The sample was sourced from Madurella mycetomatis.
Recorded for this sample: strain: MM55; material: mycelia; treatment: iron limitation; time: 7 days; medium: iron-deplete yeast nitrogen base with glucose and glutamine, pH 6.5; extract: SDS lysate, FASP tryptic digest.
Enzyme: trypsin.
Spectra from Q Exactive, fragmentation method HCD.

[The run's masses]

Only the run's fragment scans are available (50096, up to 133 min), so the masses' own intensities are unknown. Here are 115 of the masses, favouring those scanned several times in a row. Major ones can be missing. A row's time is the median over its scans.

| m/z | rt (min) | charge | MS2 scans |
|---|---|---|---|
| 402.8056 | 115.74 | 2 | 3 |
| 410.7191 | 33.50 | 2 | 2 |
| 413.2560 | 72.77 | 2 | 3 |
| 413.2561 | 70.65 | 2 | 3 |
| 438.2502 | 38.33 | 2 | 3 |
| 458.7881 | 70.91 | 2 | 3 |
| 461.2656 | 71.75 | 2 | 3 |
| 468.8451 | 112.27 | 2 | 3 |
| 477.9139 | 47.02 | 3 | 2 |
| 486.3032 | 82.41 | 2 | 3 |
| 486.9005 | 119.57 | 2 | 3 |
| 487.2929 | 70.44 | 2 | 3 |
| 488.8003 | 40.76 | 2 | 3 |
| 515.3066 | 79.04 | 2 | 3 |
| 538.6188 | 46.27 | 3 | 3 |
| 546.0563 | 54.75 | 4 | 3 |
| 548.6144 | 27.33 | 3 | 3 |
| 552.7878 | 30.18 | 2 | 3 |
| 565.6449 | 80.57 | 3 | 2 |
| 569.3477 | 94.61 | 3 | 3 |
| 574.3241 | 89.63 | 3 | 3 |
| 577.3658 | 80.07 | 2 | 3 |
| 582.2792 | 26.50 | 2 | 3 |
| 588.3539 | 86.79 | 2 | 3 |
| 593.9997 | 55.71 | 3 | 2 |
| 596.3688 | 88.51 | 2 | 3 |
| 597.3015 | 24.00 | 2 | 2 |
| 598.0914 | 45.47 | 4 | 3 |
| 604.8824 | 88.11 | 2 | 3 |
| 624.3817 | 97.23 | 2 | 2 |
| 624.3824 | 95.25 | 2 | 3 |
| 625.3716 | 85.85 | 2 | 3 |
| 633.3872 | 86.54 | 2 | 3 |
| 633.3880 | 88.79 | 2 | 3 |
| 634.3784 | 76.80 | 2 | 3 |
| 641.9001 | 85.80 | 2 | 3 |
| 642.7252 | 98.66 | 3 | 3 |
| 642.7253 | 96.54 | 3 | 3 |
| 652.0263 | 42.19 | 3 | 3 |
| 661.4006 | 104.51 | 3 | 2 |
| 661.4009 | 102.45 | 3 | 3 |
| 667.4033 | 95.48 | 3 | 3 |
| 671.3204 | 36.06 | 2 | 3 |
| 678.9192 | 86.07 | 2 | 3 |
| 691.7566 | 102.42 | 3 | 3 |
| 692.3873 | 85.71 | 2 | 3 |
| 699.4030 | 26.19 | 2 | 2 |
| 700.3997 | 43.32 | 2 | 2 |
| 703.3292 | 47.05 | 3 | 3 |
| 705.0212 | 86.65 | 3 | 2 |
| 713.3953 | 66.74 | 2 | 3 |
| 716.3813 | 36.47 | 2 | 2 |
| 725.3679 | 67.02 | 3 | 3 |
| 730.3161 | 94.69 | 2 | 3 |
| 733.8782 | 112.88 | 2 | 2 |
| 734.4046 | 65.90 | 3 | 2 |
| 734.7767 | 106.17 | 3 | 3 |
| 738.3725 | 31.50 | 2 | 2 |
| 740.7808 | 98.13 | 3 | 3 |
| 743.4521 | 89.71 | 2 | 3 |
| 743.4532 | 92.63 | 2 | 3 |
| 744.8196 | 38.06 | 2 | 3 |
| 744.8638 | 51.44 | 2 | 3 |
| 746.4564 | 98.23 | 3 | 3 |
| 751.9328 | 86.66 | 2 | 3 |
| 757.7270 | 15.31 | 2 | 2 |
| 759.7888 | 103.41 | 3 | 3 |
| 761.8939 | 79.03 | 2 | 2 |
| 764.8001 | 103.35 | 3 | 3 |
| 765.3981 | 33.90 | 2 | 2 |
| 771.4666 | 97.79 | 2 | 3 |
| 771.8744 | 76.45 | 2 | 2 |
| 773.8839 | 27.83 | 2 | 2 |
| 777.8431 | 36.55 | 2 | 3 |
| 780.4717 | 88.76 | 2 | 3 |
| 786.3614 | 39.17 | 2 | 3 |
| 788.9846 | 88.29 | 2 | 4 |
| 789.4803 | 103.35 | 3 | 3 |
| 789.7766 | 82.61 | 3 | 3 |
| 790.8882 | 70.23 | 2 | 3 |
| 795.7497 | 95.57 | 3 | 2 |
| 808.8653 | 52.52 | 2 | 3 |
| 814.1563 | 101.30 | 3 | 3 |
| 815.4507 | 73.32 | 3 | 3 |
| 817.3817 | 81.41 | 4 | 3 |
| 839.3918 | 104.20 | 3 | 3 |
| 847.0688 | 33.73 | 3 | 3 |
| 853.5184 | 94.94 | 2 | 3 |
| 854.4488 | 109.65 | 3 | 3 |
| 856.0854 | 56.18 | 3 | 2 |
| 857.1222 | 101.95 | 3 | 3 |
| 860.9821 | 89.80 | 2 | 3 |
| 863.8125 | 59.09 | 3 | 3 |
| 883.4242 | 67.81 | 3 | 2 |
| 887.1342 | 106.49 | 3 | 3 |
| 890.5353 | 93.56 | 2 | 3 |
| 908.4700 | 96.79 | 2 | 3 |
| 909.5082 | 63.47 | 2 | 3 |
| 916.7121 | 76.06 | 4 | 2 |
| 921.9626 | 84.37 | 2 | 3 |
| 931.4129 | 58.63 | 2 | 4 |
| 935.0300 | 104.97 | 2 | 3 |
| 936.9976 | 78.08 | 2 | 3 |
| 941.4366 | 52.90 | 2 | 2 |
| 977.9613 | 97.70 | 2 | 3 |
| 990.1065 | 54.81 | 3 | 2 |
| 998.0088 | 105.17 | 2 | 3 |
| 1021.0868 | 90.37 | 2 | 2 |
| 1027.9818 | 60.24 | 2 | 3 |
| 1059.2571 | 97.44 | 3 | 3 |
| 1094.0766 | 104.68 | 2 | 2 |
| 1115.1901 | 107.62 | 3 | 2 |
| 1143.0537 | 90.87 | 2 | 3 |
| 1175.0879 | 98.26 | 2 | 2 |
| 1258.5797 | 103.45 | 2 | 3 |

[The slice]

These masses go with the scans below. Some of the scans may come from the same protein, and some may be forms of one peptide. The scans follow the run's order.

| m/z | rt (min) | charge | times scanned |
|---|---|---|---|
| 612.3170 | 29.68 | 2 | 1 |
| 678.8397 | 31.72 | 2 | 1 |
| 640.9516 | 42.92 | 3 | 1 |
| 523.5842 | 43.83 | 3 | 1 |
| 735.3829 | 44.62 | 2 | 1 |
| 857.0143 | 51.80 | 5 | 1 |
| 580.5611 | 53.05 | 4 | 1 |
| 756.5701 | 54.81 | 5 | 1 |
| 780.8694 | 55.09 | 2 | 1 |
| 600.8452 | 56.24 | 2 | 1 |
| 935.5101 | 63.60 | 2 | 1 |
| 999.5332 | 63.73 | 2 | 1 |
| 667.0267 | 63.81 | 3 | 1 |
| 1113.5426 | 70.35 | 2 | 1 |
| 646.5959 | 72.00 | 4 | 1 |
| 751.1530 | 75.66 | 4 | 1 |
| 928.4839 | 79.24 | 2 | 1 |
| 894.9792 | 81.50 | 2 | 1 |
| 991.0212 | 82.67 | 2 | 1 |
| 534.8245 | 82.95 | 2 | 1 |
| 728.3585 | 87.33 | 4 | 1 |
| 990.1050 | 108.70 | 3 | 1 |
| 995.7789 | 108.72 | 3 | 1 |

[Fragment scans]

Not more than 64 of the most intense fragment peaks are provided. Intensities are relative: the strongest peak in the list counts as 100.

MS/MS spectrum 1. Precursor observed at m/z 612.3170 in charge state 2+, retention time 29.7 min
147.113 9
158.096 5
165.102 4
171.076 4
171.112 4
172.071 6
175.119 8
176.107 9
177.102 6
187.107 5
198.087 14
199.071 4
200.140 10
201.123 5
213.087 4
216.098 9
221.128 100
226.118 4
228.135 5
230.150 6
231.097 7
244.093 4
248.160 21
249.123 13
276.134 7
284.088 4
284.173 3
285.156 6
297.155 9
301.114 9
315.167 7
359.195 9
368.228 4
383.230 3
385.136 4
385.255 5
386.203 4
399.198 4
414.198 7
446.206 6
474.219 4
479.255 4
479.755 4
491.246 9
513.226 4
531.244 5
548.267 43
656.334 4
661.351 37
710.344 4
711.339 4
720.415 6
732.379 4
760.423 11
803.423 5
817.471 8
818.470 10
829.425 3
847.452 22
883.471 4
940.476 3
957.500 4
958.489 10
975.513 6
Peptide candidates:
1. TFQSVIGNETK [0.99]
Explained peaks: 147.113 [y1], 171.112 [internal-IG], 172.071 [internal-GN], 187.107 [internal-SV], 198.087 [internal-QS-H2O], 213.087 [internal-ET-H2O], 216.098 [internal-QS], 221.128 [a2], 230.150 [y2-H2O], 231.097 [internal-ET], 244.093 [internal-NE], 248.160 [y2], 249.123 [b2], 276.134 [internal-FQ], 285.156 [internal-IGN], 297.155 [internal-QSV-H2O], 301.114 [internal-GNE], 315.167 [internal-QSV], 359.195 [y3-H2O], 414.198 [internal-IGNE], 446.206 [b4-H2O], 474.219 [y4-NH3], 479.255 [y9-H2O++], 479.755 [y9-H2O++ isotope], 491.246 [y4], 531.244 [y5-NH3], 548.267 [y5], 661.351 [y6], 760.423 [y7], 829.425 [b8-H2O], 847.452 [y8], 957.500 [y9-H2O], 958.489 [y9-NH3], 975.513 [y9]

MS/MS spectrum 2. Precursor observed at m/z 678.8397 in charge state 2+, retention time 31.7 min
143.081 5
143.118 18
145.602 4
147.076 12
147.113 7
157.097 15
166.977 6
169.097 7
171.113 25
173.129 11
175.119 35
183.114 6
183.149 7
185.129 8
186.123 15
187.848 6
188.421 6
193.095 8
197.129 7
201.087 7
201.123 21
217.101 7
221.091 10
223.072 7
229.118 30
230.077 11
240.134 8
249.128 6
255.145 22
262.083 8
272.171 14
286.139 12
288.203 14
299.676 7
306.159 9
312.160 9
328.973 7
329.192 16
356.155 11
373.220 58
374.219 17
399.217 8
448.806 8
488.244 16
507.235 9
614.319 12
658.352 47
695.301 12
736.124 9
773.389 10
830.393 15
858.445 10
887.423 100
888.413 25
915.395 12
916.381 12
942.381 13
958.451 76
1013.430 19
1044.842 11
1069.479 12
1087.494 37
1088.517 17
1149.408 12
Peptide candidates:
1. LGVEAGGDGIDTPR [0.99]
Explained peaks: 143.118 [a2], 157.097 [internal-GV], 171.113 [b2], 175.119 [y1], 201.087 [internal-EA], 201.123 [internal-VE-CO], 229.118 [internal-VE], 230.077 [internal-GGD], 255.145 [y2-NH3], 272.171 [y2], 286.139 [internal-GVE], 373.220 [y3], 399.217 [b4], 488.244 [y4], 658.352 [y6], 773.389 [y7], 830.393 [y8], 887.423 [y9], 958.451 [y10], 1069.479 [y11-H2O], 1087.494 [y11]

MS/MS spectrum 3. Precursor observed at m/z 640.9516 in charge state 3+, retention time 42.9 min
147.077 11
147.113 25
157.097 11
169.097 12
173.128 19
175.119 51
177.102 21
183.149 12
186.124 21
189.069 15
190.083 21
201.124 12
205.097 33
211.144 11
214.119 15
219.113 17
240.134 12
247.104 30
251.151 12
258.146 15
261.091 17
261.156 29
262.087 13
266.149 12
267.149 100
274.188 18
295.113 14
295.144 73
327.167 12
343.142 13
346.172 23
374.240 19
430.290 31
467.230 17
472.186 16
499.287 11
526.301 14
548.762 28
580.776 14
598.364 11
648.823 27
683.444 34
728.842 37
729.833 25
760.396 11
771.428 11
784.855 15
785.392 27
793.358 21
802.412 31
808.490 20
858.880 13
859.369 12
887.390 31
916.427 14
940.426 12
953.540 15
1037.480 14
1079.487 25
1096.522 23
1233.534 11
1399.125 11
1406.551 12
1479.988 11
Peptide candidates:
1. FGMEC(cam)TVYMGAEDVRR [0.99]
Explained peaks: 175.119 [y1], 177.102 [a2], 205.097 [b2], 430.290 [y3], 467.230 [y8++], 548.762 [y9++], 648.823 [y11++], 728.842 [y12++], 785.392 [y7-NH3], 793.358 [y13++], 802.412 [y7], 858.880 [y14++], 887.390 [y15++], 916.427 [y8-NH3], 1079.487 [y9-NH3], 1096.522 [y9]

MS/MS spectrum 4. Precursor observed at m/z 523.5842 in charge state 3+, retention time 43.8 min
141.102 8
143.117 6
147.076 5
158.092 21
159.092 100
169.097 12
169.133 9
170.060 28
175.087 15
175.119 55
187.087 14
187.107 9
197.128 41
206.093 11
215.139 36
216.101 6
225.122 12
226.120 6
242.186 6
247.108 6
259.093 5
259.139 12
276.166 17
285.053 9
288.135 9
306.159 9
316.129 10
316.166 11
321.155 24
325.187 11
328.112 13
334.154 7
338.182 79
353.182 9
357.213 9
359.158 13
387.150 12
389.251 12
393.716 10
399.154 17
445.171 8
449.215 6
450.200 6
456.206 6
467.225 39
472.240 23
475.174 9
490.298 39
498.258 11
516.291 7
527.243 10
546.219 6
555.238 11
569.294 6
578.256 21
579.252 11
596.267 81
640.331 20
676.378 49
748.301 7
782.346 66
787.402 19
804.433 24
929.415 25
Peptide candidates:
1. IKDDPAFWEEYR [0.99]
Explained peaks: 141.102 [internal-PA-CO], 158.092 [y1-NH3], 159.092 [imm W], 169.097 [internal-PA], 175.119 [y1], 242.186 [b2], 259.093 [internal-EE], 288.135 [internal-WE-CO], 306.159 [internal-FW-CO], 316.129 [internal-WE], 316.166 [internal-PAF], 321.155 [y2-NH3], 328.112 [internal-DDP], 334.154 [internal-FW], 338.182 [y2], 357.213 [b3], 359.158 [internal-KDD], 399.154 [internal-DDPA], 445.171 [internal-WEE], 449.215 [y3-H2O], 450.200 [y3-NH3], 456.206 [y6-H2O++], 467.225 [y3], 472.240 [b4], 569.294 [b5], 578.256 [y4-H2O], 596.267 [y4], 640.331 [b6], 782.346 [y5], 787.402 [b7], 929.415 [y6]

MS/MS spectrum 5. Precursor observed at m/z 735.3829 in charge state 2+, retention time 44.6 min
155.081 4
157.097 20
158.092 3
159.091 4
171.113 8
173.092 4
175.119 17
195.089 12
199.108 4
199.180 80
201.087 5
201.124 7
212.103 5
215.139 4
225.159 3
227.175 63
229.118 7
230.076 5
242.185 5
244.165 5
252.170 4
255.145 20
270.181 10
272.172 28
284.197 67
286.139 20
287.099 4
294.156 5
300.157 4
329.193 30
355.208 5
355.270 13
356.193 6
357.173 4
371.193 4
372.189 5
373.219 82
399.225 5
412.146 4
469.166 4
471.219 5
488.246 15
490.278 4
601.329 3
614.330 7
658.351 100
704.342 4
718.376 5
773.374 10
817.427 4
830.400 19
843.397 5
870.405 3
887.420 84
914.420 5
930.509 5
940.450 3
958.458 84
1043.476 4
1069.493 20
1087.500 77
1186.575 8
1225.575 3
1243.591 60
Relative to scan 2, the neutral mass is about 113.09 Da heavier. Recurring here: that scan's y3, y4, y6, y7, y8, y9, y10 and y11. Shifted by that mass: that scan's b2 to 284.197 (b3 here).
Peptide candidates:
1. LLGVEAGGDGIDTPR [0.99]
Explained peaks: 157.097 [internal-GV], 158.092 [y1-NH3], 171.113 [internal-LG], 173.092 [internal-EA-CO], 175.119 [y1], 199.108 [internal-TP], 199.180 [a2], 201.087 [internal-EA], 201.124 [internal-VE-CO], 227.175 [b2], 229.118 [internal-VE], 230.076 [internal-GGD], 255.145 [y2-NH3], 270.181 [internal-LGV], 272.172 [y2], 284.197 [b3], 286.139 [internal-GVE], 287.099 [internal-GGDG], 300.157 [internal-VEA], 355.208 [y3-H2O], 356.193 [y3-NH3], 373.219 [y3], 399.225 [internal-LGVE], 471.219 [y4-NH3], 488.246 [y4], 601.329 [y5], 658.351 [y6], 773.374 [y7], 830.400 [y8], 887.420 [y9], 940.450 [y10-H2O], 958.458 [y10], 1069.493 [y11-H2O], 1087.500 [y11], 1186.575 [y12], 1225.575 [y13-H2O], 1243.591 [y13]

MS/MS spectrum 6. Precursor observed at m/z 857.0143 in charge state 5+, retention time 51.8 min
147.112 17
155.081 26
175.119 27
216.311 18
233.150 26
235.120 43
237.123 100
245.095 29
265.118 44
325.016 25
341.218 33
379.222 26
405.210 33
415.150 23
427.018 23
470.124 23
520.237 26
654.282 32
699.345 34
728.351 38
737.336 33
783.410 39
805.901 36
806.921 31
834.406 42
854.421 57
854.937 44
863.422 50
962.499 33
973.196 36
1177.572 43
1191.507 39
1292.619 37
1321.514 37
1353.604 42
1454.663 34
Peptide candidates:
1. TYILQNEHGQIDETHSVSAGLDYPGVGPELSHWKDTER picked at isotope +2 [0.60]
Explained peaks: 175.119 [y1], 237.123 [a2], 265.118 [b2], 405.210 [y3], 520.237 [y4], 699.345 [y11++], 805.901 [y14++], 834.406 [y6], 854.421 [y15++]

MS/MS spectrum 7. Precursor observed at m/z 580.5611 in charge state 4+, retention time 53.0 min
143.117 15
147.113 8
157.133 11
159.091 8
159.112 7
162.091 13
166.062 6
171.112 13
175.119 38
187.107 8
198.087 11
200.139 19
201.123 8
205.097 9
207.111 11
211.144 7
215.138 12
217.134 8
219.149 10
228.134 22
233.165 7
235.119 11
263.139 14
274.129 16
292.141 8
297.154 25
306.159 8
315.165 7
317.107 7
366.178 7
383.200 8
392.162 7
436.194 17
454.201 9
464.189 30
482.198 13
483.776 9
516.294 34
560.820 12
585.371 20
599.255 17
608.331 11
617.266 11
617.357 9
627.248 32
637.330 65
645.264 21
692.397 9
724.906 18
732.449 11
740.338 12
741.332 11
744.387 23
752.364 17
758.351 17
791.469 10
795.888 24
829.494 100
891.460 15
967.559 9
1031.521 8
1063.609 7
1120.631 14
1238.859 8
Peptide candidates:
1. ENTHYIIGSAIGPHPFPTIVR [0.99]
Explained peaks: 175.119 [y1], 292.141 [internal-GPH], 464.189 [b4-H2O], 482.198 [b4], 483.776 [y8++], 560.820 [y10++], 585.371 [y5], 617.266 [a5], 617.357 [y11++], 627.248 [b5-H2O], 645.264 [b5], 724.906 [y14++], 732.449 [y6], 740.338 [b6-H2O], 741.332 [b6-NH3], 758.351 [b6], 829.494 [y7], 1063.609 [y9], 1120.631 [y10]

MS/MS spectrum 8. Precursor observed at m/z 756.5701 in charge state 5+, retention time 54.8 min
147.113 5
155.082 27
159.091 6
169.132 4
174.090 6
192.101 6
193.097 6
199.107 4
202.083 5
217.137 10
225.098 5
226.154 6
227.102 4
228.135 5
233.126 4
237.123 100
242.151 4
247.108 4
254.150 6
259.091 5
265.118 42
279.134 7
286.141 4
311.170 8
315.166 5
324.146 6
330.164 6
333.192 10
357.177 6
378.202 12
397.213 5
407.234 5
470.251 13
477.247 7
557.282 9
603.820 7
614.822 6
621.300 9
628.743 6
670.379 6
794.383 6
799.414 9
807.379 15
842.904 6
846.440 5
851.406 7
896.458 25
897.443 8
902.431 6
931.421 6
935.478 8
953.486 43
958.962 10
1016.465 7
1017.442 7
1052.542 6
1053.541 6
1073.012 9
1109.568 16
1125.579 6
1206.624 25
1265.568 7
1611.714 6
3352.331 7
Peptide candidates:
1. TYILQNEHGQIDETHSVSAGLDYPGVGPELSHWK picked at isotope +1 [0.90]
Explained peaks: 147.113 [y1], 155.082 [internal-PG], 159.091 [imm W], 199.107 [internal-PE-CO], 225.098 [internal-HS], 227.102 [internal-PE], 237.123 [a2], 242.151 [internal-LQ], 247.108 [b2-H2O], 254.150 [internal-PGV], 265.118 [b2], 286.141 [internal-GLD], 311.170 [internal-PGVG], 315.166 [internal-VSAG], 324.146 [internal-HW], 330.164 [internal-ELS], 333.192 [y2], 357.177 [internal-QID], 378.202 [b3], 470.251 [y3], 477.247 [y8++], 557.282 [y4], 603.820 [y11++], 670.379 [y5], 799.414 [y6], 896.458 [y7], 935.478 [y8-H2O], 953.486 [y8], 1052.542 [y9], 1053.541 [y9 isotope], 1109.568 [y10], 1206.624 [y11]

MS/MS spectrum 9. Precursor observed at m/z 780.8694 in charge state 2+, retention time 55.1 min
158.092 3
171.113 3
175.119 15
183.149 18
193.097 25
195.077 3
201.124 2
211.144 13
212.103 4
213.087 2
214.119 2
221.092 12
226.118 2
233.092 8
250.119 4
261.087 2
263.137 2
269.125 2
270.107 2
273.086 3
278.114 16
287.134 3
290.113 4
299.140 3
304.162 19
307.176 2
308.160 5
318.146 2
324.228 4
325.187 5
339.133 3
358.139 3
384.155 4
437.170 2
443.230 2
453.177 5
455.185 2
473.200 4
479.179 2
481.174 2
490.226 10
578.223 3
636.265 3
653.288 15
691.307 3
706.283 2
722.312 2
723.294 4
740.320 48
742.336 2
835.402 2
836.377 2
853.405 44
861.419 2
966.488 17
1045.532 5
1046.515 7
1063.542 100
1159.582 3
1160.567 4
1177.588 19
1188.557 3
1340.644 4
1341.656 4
Peptide candidates:
1. GYYNPLLSYGEER [0.99]
Explained peaks: 158.092 [y1-NH3], 175.119 [y1], 183.149 [internal-PL-CO], 193.097 [a2], 201.124 [internal-LS], 211.144 [internal-PL], 212.103 [internal-NP], 221.092 [b2], 250.119 [internal-YN-CO], 278.114 [internal-YN], 287.134 [y2-NH3], 304.162 [y2], 324.228 [internal-PLL], 325.187 [internal-NPL], 384.155 [b3], 473.200 [y4-NH3], 479.179 [internal-YGEE], 481.174 [b4-NH3], 490.226 [y4], 578.223 [b5-NH3], 636.265 [y5-NH3], 653.288 [y5], 691.307 [b6-NH3], 722.312 [y6-H2O], 723.294 [y6-NH3], 740.320 [y6], 835.402 [y7-H2O], 836.377 [y7-NH3], 853.405 [y7], 966.488 [y8], 1045.532 [y9-H2O], 1046.515 [y9-NH3], 1063.542 [y9], 1159.582 [y10-H2O], 1160.567 [y10-NH3], 1177.588 [y10], 1340.644 [y11], 1341.656 [y11 isotope]

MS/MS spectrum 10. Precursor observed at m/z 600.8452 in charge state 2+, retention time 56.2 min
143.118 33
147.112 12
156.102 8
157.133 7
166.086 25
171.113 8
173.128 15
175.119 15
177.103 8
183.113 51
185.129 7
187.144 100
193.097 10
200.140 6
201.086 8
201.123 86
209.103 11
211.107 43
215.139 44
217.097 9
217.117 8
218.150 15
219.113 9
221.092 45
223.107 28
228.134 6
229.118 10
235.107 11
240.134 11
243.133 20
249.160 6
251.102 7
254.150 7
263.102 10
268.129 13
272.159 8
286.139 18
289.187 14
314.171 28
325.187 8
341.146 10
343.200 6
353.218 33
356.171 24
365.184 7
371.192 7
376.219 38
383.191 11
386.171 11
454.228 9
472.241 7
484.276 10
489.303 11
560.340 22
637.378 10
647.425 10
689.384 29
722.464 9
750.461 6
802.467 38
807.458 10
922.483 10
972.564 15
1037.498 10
Peptide candidates:
1. EVGIIEAISAAK [0.99]
Explained peaks: 147.112 [y1], 200.140 [y2-H2O], 201.123 [a2], 211.107 [b2-H2O], 218.150 [y2], 229.118 [b2], 268.129 [b3-H2O], 272.159 [y3-NH3], 286.139 [b3], 289.187 [y3], 314.171 [internal-IEA], 343.200 [internal-AISA], 376.219 [y4], 489.303 [y5], 560.340 [y6], 689.384 [y7], 802.467 [y8], 807.458 [b8-H2O], 972.564 [y10]

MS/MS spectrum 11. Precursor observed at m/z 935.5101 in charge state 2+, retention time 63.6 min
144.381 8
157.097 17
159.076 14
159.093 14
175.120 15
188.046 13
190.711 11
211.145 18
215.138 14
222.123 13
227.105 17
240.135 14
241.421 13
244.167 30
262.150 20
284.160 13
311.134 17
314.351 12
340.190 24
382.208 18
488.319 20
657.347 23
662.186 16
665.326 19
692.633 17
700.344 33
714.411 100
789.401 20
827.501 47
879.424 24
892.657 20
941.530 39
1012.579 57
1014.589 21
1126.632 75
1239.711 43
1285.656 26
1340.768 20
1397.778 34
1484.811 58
Peptide candidates:
1. GVTGASGTLNANLPELLSR [0.90]
Explained peaks: 157.097 [b2], 159.076 [internal-TG], 175.120 [y1], 211.145 [internal-LP], 215.138 [internal-TL], 227.105 [internal-PE], 240.135 [b3-H2O], 262.150 [y2], 340.190 [internal-LPE], 488.319 [y4], 714.411 [y6], 827.501 [y7], 941.530 [y8], 1012.579 [y9], 1126.632 [y10], 1239.711 [y11], 1340.768 [y12], 1397.778 [y13], 1484.811 [y14]

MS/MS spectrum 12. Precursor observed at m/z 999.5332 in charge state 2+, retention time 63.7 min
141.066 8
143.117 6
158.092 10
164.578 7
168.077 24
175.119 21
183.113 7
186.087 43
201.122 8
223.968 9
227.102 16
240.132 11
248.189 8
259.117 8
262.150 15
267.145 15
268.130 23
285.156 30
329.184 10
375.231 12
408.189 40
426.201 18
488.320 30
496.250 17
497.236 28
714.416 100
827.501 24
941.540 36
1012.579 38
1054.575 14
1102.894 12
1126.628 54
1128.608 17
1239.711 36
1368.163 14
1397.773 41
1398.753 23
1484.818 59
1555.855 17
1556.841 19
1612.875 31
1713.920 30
Against scan 11, this peptide measures about 128.05 Da heavier. The peaks in common include scan 11's y6, y7, y8, y9, y10, y11, y13 and y14.
Peptide candidates:
1. QGVTGASGTLNANLPELLSR [0.99]
Explained peaks: 158.092 [a2], 168.077 [b2-H2O], 175.119 [y1], 183.113 [internal-VT-H2O], 186.087 [b2], 201.122 [internal-VT], 227.102 [internal-PE], 262.150 [y2], 267.145 [b3-H2O], 268.130 [b3-NH3], 285.156 [b3], 329.184 [internal-TLN], 375.231 [y3], 426.201 [b5-NH3], 488.320 [y4], 496.250 [b6-H2O], 497.236 [b6-NH3], 714.416 [y6], 827.501 [y7], 941.540 [y8], 1012.579 [y9], 1126.628 [y10], 1239.711 [y11], 1397.773 [y13], 1484.818 [y14], 1555.855 [y15], 1612.875 [y16], 1713.920 [y17]

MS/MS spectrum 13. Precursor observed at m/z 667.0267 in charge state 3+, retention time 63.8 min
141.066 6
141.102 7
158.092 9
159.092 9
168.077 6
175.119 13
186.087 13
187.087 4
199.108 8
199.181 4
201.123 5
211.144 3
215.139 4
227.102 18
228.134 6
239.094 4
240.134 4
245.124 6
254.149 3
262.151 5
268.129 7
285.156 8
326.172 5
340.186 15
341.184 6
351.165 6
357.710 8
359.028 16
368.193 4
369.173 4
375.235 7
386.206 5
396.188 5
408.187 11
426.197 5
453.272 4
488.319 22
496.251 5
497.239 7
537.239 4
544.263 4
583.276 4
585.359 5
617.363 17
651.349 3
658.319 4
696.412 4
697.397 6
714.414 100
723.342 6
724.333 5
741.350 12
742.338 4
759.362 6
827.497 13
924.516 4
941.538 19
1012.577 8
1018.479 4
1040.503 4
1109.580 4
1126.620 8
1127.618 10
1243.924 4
Peptide candidates:
1. QGVTGASGTLNANLPELLSR picked at isotope +1 [0.99]
Explained peaks: 158.092 [a2], 168.077 [b2-H2O], 175.119 [y1], 186.087 [b2], 199.108 [internal-PE-CO], 201.123 [internal-VT], 211.144 [internal-LP], 215.139 [internal-TL], 227.102 [internal-PE], 228.134 [internal-LN], 245.124 [y2-NH3], 262.151 [y2], 268.129 [b3-NH3], 285.156 [b3], 340.186 [internal-LPE], 357.710 [y6++], 368.193 [b4-H2O], 369.173 [b4-NH3], 375.235 [y3], 386.206 [b4], 426.197 [b5-NH3], 453.272 [internal-LPEL], 488.319 [y4], 496.251 [b6-H2O], 497.239 [b6-NH3], 617.363 [y5], 658.319 [b8], 714.414 [y6], 741.350 [b9-H2O], 742.338 [b9-NH3], 759.362 [b9], 827.497 [y7], 924.516 [y8-NH3], 941.538 [y8], 1012.577 [y9], 1040.503 [b12-NH3], 1126.620 [y10], 1127.618 [y10 isotope]

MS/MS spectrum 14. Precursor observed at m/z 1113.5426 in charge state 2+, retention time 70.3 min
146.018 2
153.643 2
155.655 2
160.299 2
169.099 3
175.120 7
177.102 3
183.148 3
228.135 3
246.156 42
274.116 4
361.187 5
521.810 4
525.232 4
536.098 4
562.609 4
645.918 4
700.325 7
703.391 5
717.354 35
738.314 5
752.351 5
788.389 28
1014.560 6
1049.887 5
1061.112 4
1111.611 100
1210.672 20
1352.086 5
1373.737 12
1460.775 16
Peptide candidates:
1. GFC(cam)SSGGLSYVPLIAPATSDAR [0.90]
Explained peaks: 169.099 [internal-AP], 175.120 [y1], 177.102 [a2], 228.135 [internal-GGL], 246.156 [y2], 361.187 [y3], 700.325 [y7-NH3], 717.354 [y7], 788.389 [y8], 1014.560 [y10], 1111.611 [y11], 1210.672 [y12], 1373.737 [y13], 1460.775 [y14]

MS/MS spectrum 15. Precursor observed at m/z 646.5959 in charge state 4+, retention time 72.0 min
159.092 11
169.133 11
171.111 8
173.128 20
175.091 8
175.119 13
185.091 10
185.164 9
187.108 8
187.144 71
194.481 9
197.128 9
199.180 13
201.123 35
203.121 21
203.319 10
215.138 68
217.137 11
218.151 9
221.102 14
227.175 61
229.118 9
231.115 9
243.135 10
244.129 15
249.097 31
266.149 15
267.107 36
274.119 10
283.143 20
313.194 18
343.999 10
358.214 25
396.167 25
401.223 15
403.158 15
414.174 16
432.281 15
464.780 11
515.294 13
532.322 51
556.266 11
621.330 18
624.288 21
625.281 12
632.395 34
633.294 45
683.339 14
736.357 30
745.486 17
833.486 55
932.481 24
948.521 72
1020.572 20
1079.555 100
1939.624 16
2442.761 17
Peptide candidates:
1. EHFVSVSHVADGVVVGSMIVTTLAK picked at isotope +1 [0.90]
Explained peaks: 201.123 [y2-NH3], 218.151 [y2], 244.129 [internal-VGS], 249.097 [b2-H2O], 267.107 [b2], 396.167 [b3-H2O], 414.174 [b3], 432.281 [y4], 624.288 [b12-H2O++], 632.395 [y6], 633.294 [b12++], 745.486 [y7], 1020.572 [y10]

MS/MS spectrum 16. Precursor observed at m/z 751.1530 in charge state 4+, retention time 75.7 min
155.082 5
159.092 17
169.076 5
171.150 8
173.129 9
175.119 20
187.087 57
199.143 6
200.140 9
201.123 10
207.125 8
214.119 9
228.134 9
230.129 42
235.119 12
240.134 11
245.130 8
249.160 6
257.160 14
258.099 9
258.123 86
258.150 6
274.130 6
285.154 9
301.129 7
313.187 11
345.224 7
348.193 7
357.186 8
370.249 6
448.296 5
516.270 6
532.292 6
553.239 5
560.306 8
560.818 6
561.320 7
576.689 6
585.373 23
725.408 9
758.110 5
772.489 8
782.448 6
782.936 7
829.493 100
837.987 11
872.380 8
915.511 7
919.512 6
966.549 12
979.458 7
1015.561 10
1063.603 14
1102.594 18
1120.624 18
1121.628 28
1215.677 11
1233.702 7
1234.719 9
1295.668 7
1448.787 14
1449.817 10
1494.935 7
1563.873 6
Against scan 7, this peptide measures about 682.37 Da heavier. Shared peaks include scan 7's y1, y5, y7, y9, y10 and y10++.
Peptide candidates:
1. AWVVNLENTHYIIGSAIGPHPFPTIVR [0.90]
Explained peaks: 155.082 [internal-GP], 159.092 [imm W], 171.150 [internal-VV-CO], 175.119 [y1], 199.143 [internal-VV], 200.140 [internal-NL-CO], 207.125 [internal-PH-CO], 214.119 [internal-VN], 228.134 [internal-NL], 230.129 [a2], 235.119 [internal-PH], 245.130 [internal-PF], 257.160 [y2-NH3], 258.123 [b2], 301.129 [internal-HY], 313.187 [internal-VVN], 357.186 [b3], 370.249 [y3-NH3], 560.818 [y10++], 561.320 [y10++ isotope], 585.373 [y5], 829.493 [y7], 837.987 [y16++], 915.511 [y25+++], 919.512 [y17++], 966.549 [y8], 1063.603 [y9], 1102.594 [y10-H2O], 1120.624 [y10], 1215.677 [y11-H2O], 1233.702 [y11], 1448.787 [y14]

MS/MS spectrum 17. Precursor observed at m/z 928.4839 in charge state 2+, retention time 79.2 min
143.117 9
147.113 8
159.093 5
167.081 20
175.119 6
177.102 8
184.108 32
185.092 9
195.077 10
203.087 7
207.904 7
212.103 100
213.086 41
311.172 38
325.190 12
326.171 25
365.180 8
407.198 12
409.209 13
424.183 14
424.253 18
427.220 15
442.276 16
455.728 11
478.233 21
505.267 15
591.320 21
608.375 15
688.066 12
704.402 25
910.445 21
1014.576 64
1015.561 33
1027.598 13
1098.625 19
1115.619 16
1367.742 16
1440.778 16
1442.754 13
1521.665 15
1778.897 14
Peptide candidates:
1. GFPNPDLTPNVLLAMEK [0.99]
Explained peaks: 147.113 [y1], 177.102 [a2], 311.172 [internal-PNV], 326.171 [internal-PDL], 407.198 [y3], 424.183 [internal-PNPD], 424.253 [internal-PNVL], 427.220 [internal-PDLT], 478.233 [y4], 591.320 [y5], 608.375 [internal-PNVLLA], 704.402 [y6], 1014.576 [y9], 1115.619 [y10], 1440.778 [y13]

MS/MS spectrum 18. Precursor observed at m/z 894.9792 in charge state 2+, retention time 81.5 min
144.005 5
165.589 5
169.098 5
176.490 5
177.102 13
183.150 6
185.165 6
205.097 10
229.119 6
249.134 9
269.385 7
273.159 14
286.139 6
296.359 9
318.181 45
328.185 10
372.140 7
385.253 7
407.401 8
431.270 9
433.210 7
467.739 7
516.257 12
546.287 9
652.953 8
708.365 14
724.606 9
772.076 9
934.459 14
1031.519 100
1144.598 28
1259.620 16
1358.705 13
Peptide candidates:
1. GFIIVDLPPEEAVSFR [0.99]
Explained peaks: 177.102 [a2], 205.097 [b2], 229.119 [internal-DL], 318.181 [b3], 328.185 [internal-IVD], 431.270 [b4], 467.739 [y8++], 516.257 [y9++], 708.365 [y6], 934.459 [y8], 1031.519 [y9], 1144.598 [y10], 1259.620 [y11], 1358.705 [y12]

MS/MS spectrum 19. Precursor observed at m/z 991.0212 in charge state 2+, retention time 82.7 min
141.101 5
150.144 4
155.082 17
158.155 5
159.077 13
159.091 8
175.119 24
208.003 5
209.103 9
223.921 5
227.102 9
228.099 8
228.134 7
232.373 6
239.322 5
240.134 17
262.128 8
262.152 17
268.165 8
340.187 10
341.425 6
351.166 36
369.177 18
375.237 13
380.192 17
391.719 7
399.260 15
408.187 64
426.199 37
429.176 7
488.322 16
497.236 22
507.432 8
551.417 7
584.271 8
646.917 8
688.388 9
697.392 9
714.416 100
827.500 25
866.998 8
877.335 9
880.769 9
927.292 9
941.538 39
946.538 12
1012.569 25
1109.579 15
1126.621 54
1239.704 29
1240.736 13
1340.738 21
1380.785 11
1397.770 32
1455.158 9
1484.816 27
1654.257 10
Against scan 12, this peptide measures about 17.02 Da lighter. Recurring here: that scan's y6, y7, y8, y9, y10, y11, y13 and y14.
Peptide candidates:
1. (pyro)-QGVTGASGTLNANLPELLSR [0.99]
Explained peaks: 159.077 [internal-TG], 175.119 [y1], 227.102 [internal-PE], 228.134 [internal-LN], 240.134 [a3], 262.152 [y2], 340.187 [internal-LPE], 351.166 [b4-H2O], 369.177 [b4], 375.237 [y3], 408.187 [b5-H2O], 426.199 [b5], 488.322 [y4], 497.236 [b6], 584.271 [b7], 697.392 [y6-NH3], 714.416 [y6], 827.500 [y7], 941.538 [y8], 1012.569 [y9], 1126.621 [y10], 1239.704 [y11], 1340.738 [y12], 1397.770 [y13], 1484.816 [y14]

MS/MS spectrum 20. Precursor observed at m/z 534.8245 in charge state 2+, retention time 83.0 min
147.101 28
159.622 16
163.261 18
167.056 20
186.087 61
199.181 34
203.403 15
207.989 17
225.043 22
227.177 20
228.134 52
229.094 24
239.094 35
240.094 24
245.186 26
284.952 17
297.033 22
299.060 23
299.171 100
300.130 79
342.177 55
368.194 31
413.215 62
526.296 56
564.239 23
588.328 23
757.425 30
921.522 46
Peptide candidates:
1. INNALGQLLL [0.99]
Explained peaks: 227.177 [y2-H2O], 228.134 [b2], 245.186 [y2], 299.171 [internal-NAL], 300.130 [internal-NNA], 342.177 [b3], 413.215 [b4], 526.296 [b5]

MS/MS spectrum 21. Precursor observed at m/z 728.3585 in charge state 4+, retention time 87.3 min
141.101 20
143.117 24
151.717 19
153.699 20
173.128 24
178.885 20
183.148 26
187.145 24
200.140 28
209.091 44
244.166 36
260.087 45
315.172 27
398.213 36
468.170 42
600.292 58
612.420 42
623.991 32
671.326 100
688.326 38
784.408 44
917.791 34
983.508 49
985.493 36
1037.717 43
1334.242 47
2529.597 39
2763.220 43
Peptide candidates:
1. EPSGDATVDAVVKDTDDLVAQLAAMHNK [0.60]
Explained peaks: 209.091 [b2-H2O], 260.087 [internal-SGD], 398.213 [y3], 468.170 [b5-H2O], 600.292 [y5], 671.326 [y6], 784.408 [y7], 983.508 [y9]

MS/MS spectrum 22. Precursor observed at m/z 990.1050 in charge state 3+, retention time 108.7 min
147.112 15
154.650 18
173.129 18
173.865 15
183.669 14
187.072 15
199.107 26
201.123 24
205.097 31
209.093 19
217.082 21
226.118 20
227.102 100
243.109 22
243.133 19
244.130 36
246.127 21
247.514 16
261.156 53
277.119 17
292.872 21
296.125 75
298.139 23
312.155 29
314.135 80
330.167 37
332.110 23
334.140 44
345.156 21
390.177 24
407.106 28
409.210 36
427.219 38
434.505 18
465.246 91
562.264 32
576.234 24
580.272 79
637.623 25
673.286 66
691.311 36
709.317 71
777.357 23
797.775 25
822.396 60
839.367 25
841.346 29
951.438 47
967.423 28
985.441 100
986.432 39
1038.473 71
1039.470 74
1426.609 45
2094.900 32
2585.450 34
Peptide candidates:
1. FGEFGGQYVPESLMDC(cam)LSELEDGFNK [0.90]
Explained peaks: 147.112 [y1], 173.129 [internal-SL-CO], 187.072 [internal-GE], 199.107 [internal-PE-CO], 201.123 [internal-SL], 205.097 [b2], 209.093 [internal-PE-H2O], 217.082 [internal-ES], 227.102 [internal-PE], 243.109 [internal-GGQ], 243.133 [internal-EL], 244.130 [y2-NH3], 261.156 [y2], 277.119 [internal-EF], 296.125 [internal-PES-H2O], 312.155 [internal-ESL-H2O], 314.135 [internal-PES], 330.167 [internal-ESL], 334.140 [b3], 390.177 [internal-FGGQ], 407.106 [internal-MDC(cam)], 427.219 [internal-PESL], 465.246 [y4], 562.264 [y5-H2O], 580.272 [y5], 673.286 [internal-PESLMD], 691.311 [y6-H2O], 709.317 [y6], 822.396 [y7], 951.438 [y8], 967.423 [b9-H2O], 985.441 [b9], 1038.473 [y9], 1039.470 [y9 isotope], 1426.609 [y12]

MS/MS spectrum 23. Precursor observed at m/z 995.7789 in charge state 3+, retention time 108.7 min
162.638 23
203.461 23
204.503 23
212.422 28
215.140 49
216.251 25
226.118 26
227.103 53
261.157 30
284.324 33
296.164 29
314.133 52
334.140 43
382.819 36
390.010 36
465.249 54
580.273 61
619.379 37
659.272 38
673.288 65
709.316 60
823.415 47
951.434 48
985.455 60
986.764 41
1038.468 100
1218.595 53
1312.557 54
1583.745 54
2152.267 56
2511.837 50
Peptide candidates:
1. FGEFGGQYVPESLM(ox)DC(cam)LSELEDGFNK picked at isotope +1 [0.90]
Explained peaks: 261.157 [y2], 314.133 [internal-PES], 334.140 [b3], 465.249 [y4], 580.273 [y5], 709.316 [y6], 951.434 [y8], 985.455 [b9], 1038.468 [y9]

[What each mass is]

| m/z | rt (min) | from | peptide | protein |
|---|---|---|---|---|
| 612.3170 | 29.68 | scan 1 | TFQSVIGNETK | Tryptophan synthase (A0A175WEK8) |
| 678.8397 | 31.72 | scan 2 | LGVEAGGDGIDTPR | Tryptophan synthase (A0A175WEK8) |
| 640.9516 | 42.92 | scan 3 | FGMEC(cam)TVYMGAEDVRR | Tryptophan synthase (A0A175WEK8) |
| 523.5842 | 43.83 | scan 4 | IKDDPAFWEEYR | Tryptophan synthase (A0A175WEK8) |
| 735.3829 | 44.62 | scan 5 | LLGVEAGGDGIDTPR | Tryptophan synthase (A0A175WEK8) |
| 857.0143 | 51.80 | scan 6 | TYILQNEHGQIDETHSVSAGLDYPGVGPELSHWKDTER picked at isotope +2 (uncertain) | Tryptophan synthase (A0A175WEK8), if the peptide is right |
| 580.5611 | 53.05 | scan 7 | ENTHYIIGSAIGPHPFPTIVR | Tryptophan synthase (A0A175WEK8) |
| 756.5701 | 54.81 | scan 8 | TYILQNEHGQIDETHSVSAGLDYPGVGPELSHWK picked at isotope +1 | Tryptophan synthase (A0A175WEK8) |
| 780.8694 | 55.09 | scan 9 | GYYNPLLSYGEER | Tryptophan synthase (A0A175WEK8) |
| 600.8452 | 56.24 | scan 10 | EVGIIEAISAAK | Tryptophan synthase (A0A175WEK8) |
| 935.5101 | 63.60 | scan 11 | GVTGASGTLNANLPELLSR | Tryptophan synthase (A0A175WEK8) |
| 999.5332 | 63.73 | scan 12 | QGVTGASGTLNANLPELLSR | Tryptophan synthase (A0A175WEK8) |
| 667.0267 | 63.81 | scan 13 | QGVTGASGTLNANLPELLSR picked at isotope +1 | Tryptophan synthase (A0A175WEK8) |
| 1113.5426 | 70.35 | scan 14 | GFC(cam)SSGGLSYVPLIAPATSDAR | Tryptophan synthase (A0A175WEK8) |
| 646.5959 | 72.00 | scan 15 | EHFVSVSHVADGVVVGSMIVTTLAK picked at isotope +1 | Tryptophan synthase (A0A175WEK8) |
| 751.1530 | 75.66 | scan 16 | AWVVNLENTHYIIGSAIGPHPFPTIVR | Tryptophan synthase (A0A175WEK8) |
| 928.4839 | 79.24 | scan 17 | GFPNPDLTPNVLLAMEK | Tryptophan synthase (A0A175WEK8) |
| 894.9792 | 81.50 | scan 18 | GFIIVDLPPEEAVSFR | Tryptophan synthase (A0A175WEK8) |
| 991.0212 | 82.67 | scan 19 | (pyro)-QGVTGASGTLNANLPELLSR | Tryptophan synthase (A0A175WEK8) |
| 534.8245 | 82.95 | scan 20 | INNALGQLLL | Tryptophan synthase (A0A175WEK8) |
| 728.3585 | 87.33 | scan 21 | EPSGDATVDAVVKDTDDLVAQLAAMHNK (uncertain) | Tryptophan synthase (A0A175WEK8), if the peptide is right |
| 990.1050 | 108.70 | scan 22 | FGEFGGQYVPESLMDC(cam)LSELEDGFNK | Tryptophan synthase (A0A175WEK8) |
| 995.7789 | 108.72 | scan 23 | FGEFGGQYVPESLM(ox)DC(cam)LSELEDGFNK picked at isotope +1 | Tryptophan synthase (A0A175WEK8) |

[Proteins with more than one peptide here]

- Scans 1, 2, 3, 4, 5, 7, 8, 9, 10, 11, 12, 13, 14, 15, 16, 17, 18, 19, 20, 22 and 23: 18 peptides of Tryptophan synthase (MMYC01_201507, A0A175WEK8). These scans cover residues 26-42, 101-113, 125-162, 180-199, 219-243, 274-285, 318-355, 397-406, 435-450, 485-522, 561-575 and 593-626 of its 712 residues. Scans 6 and 21 may belong here too.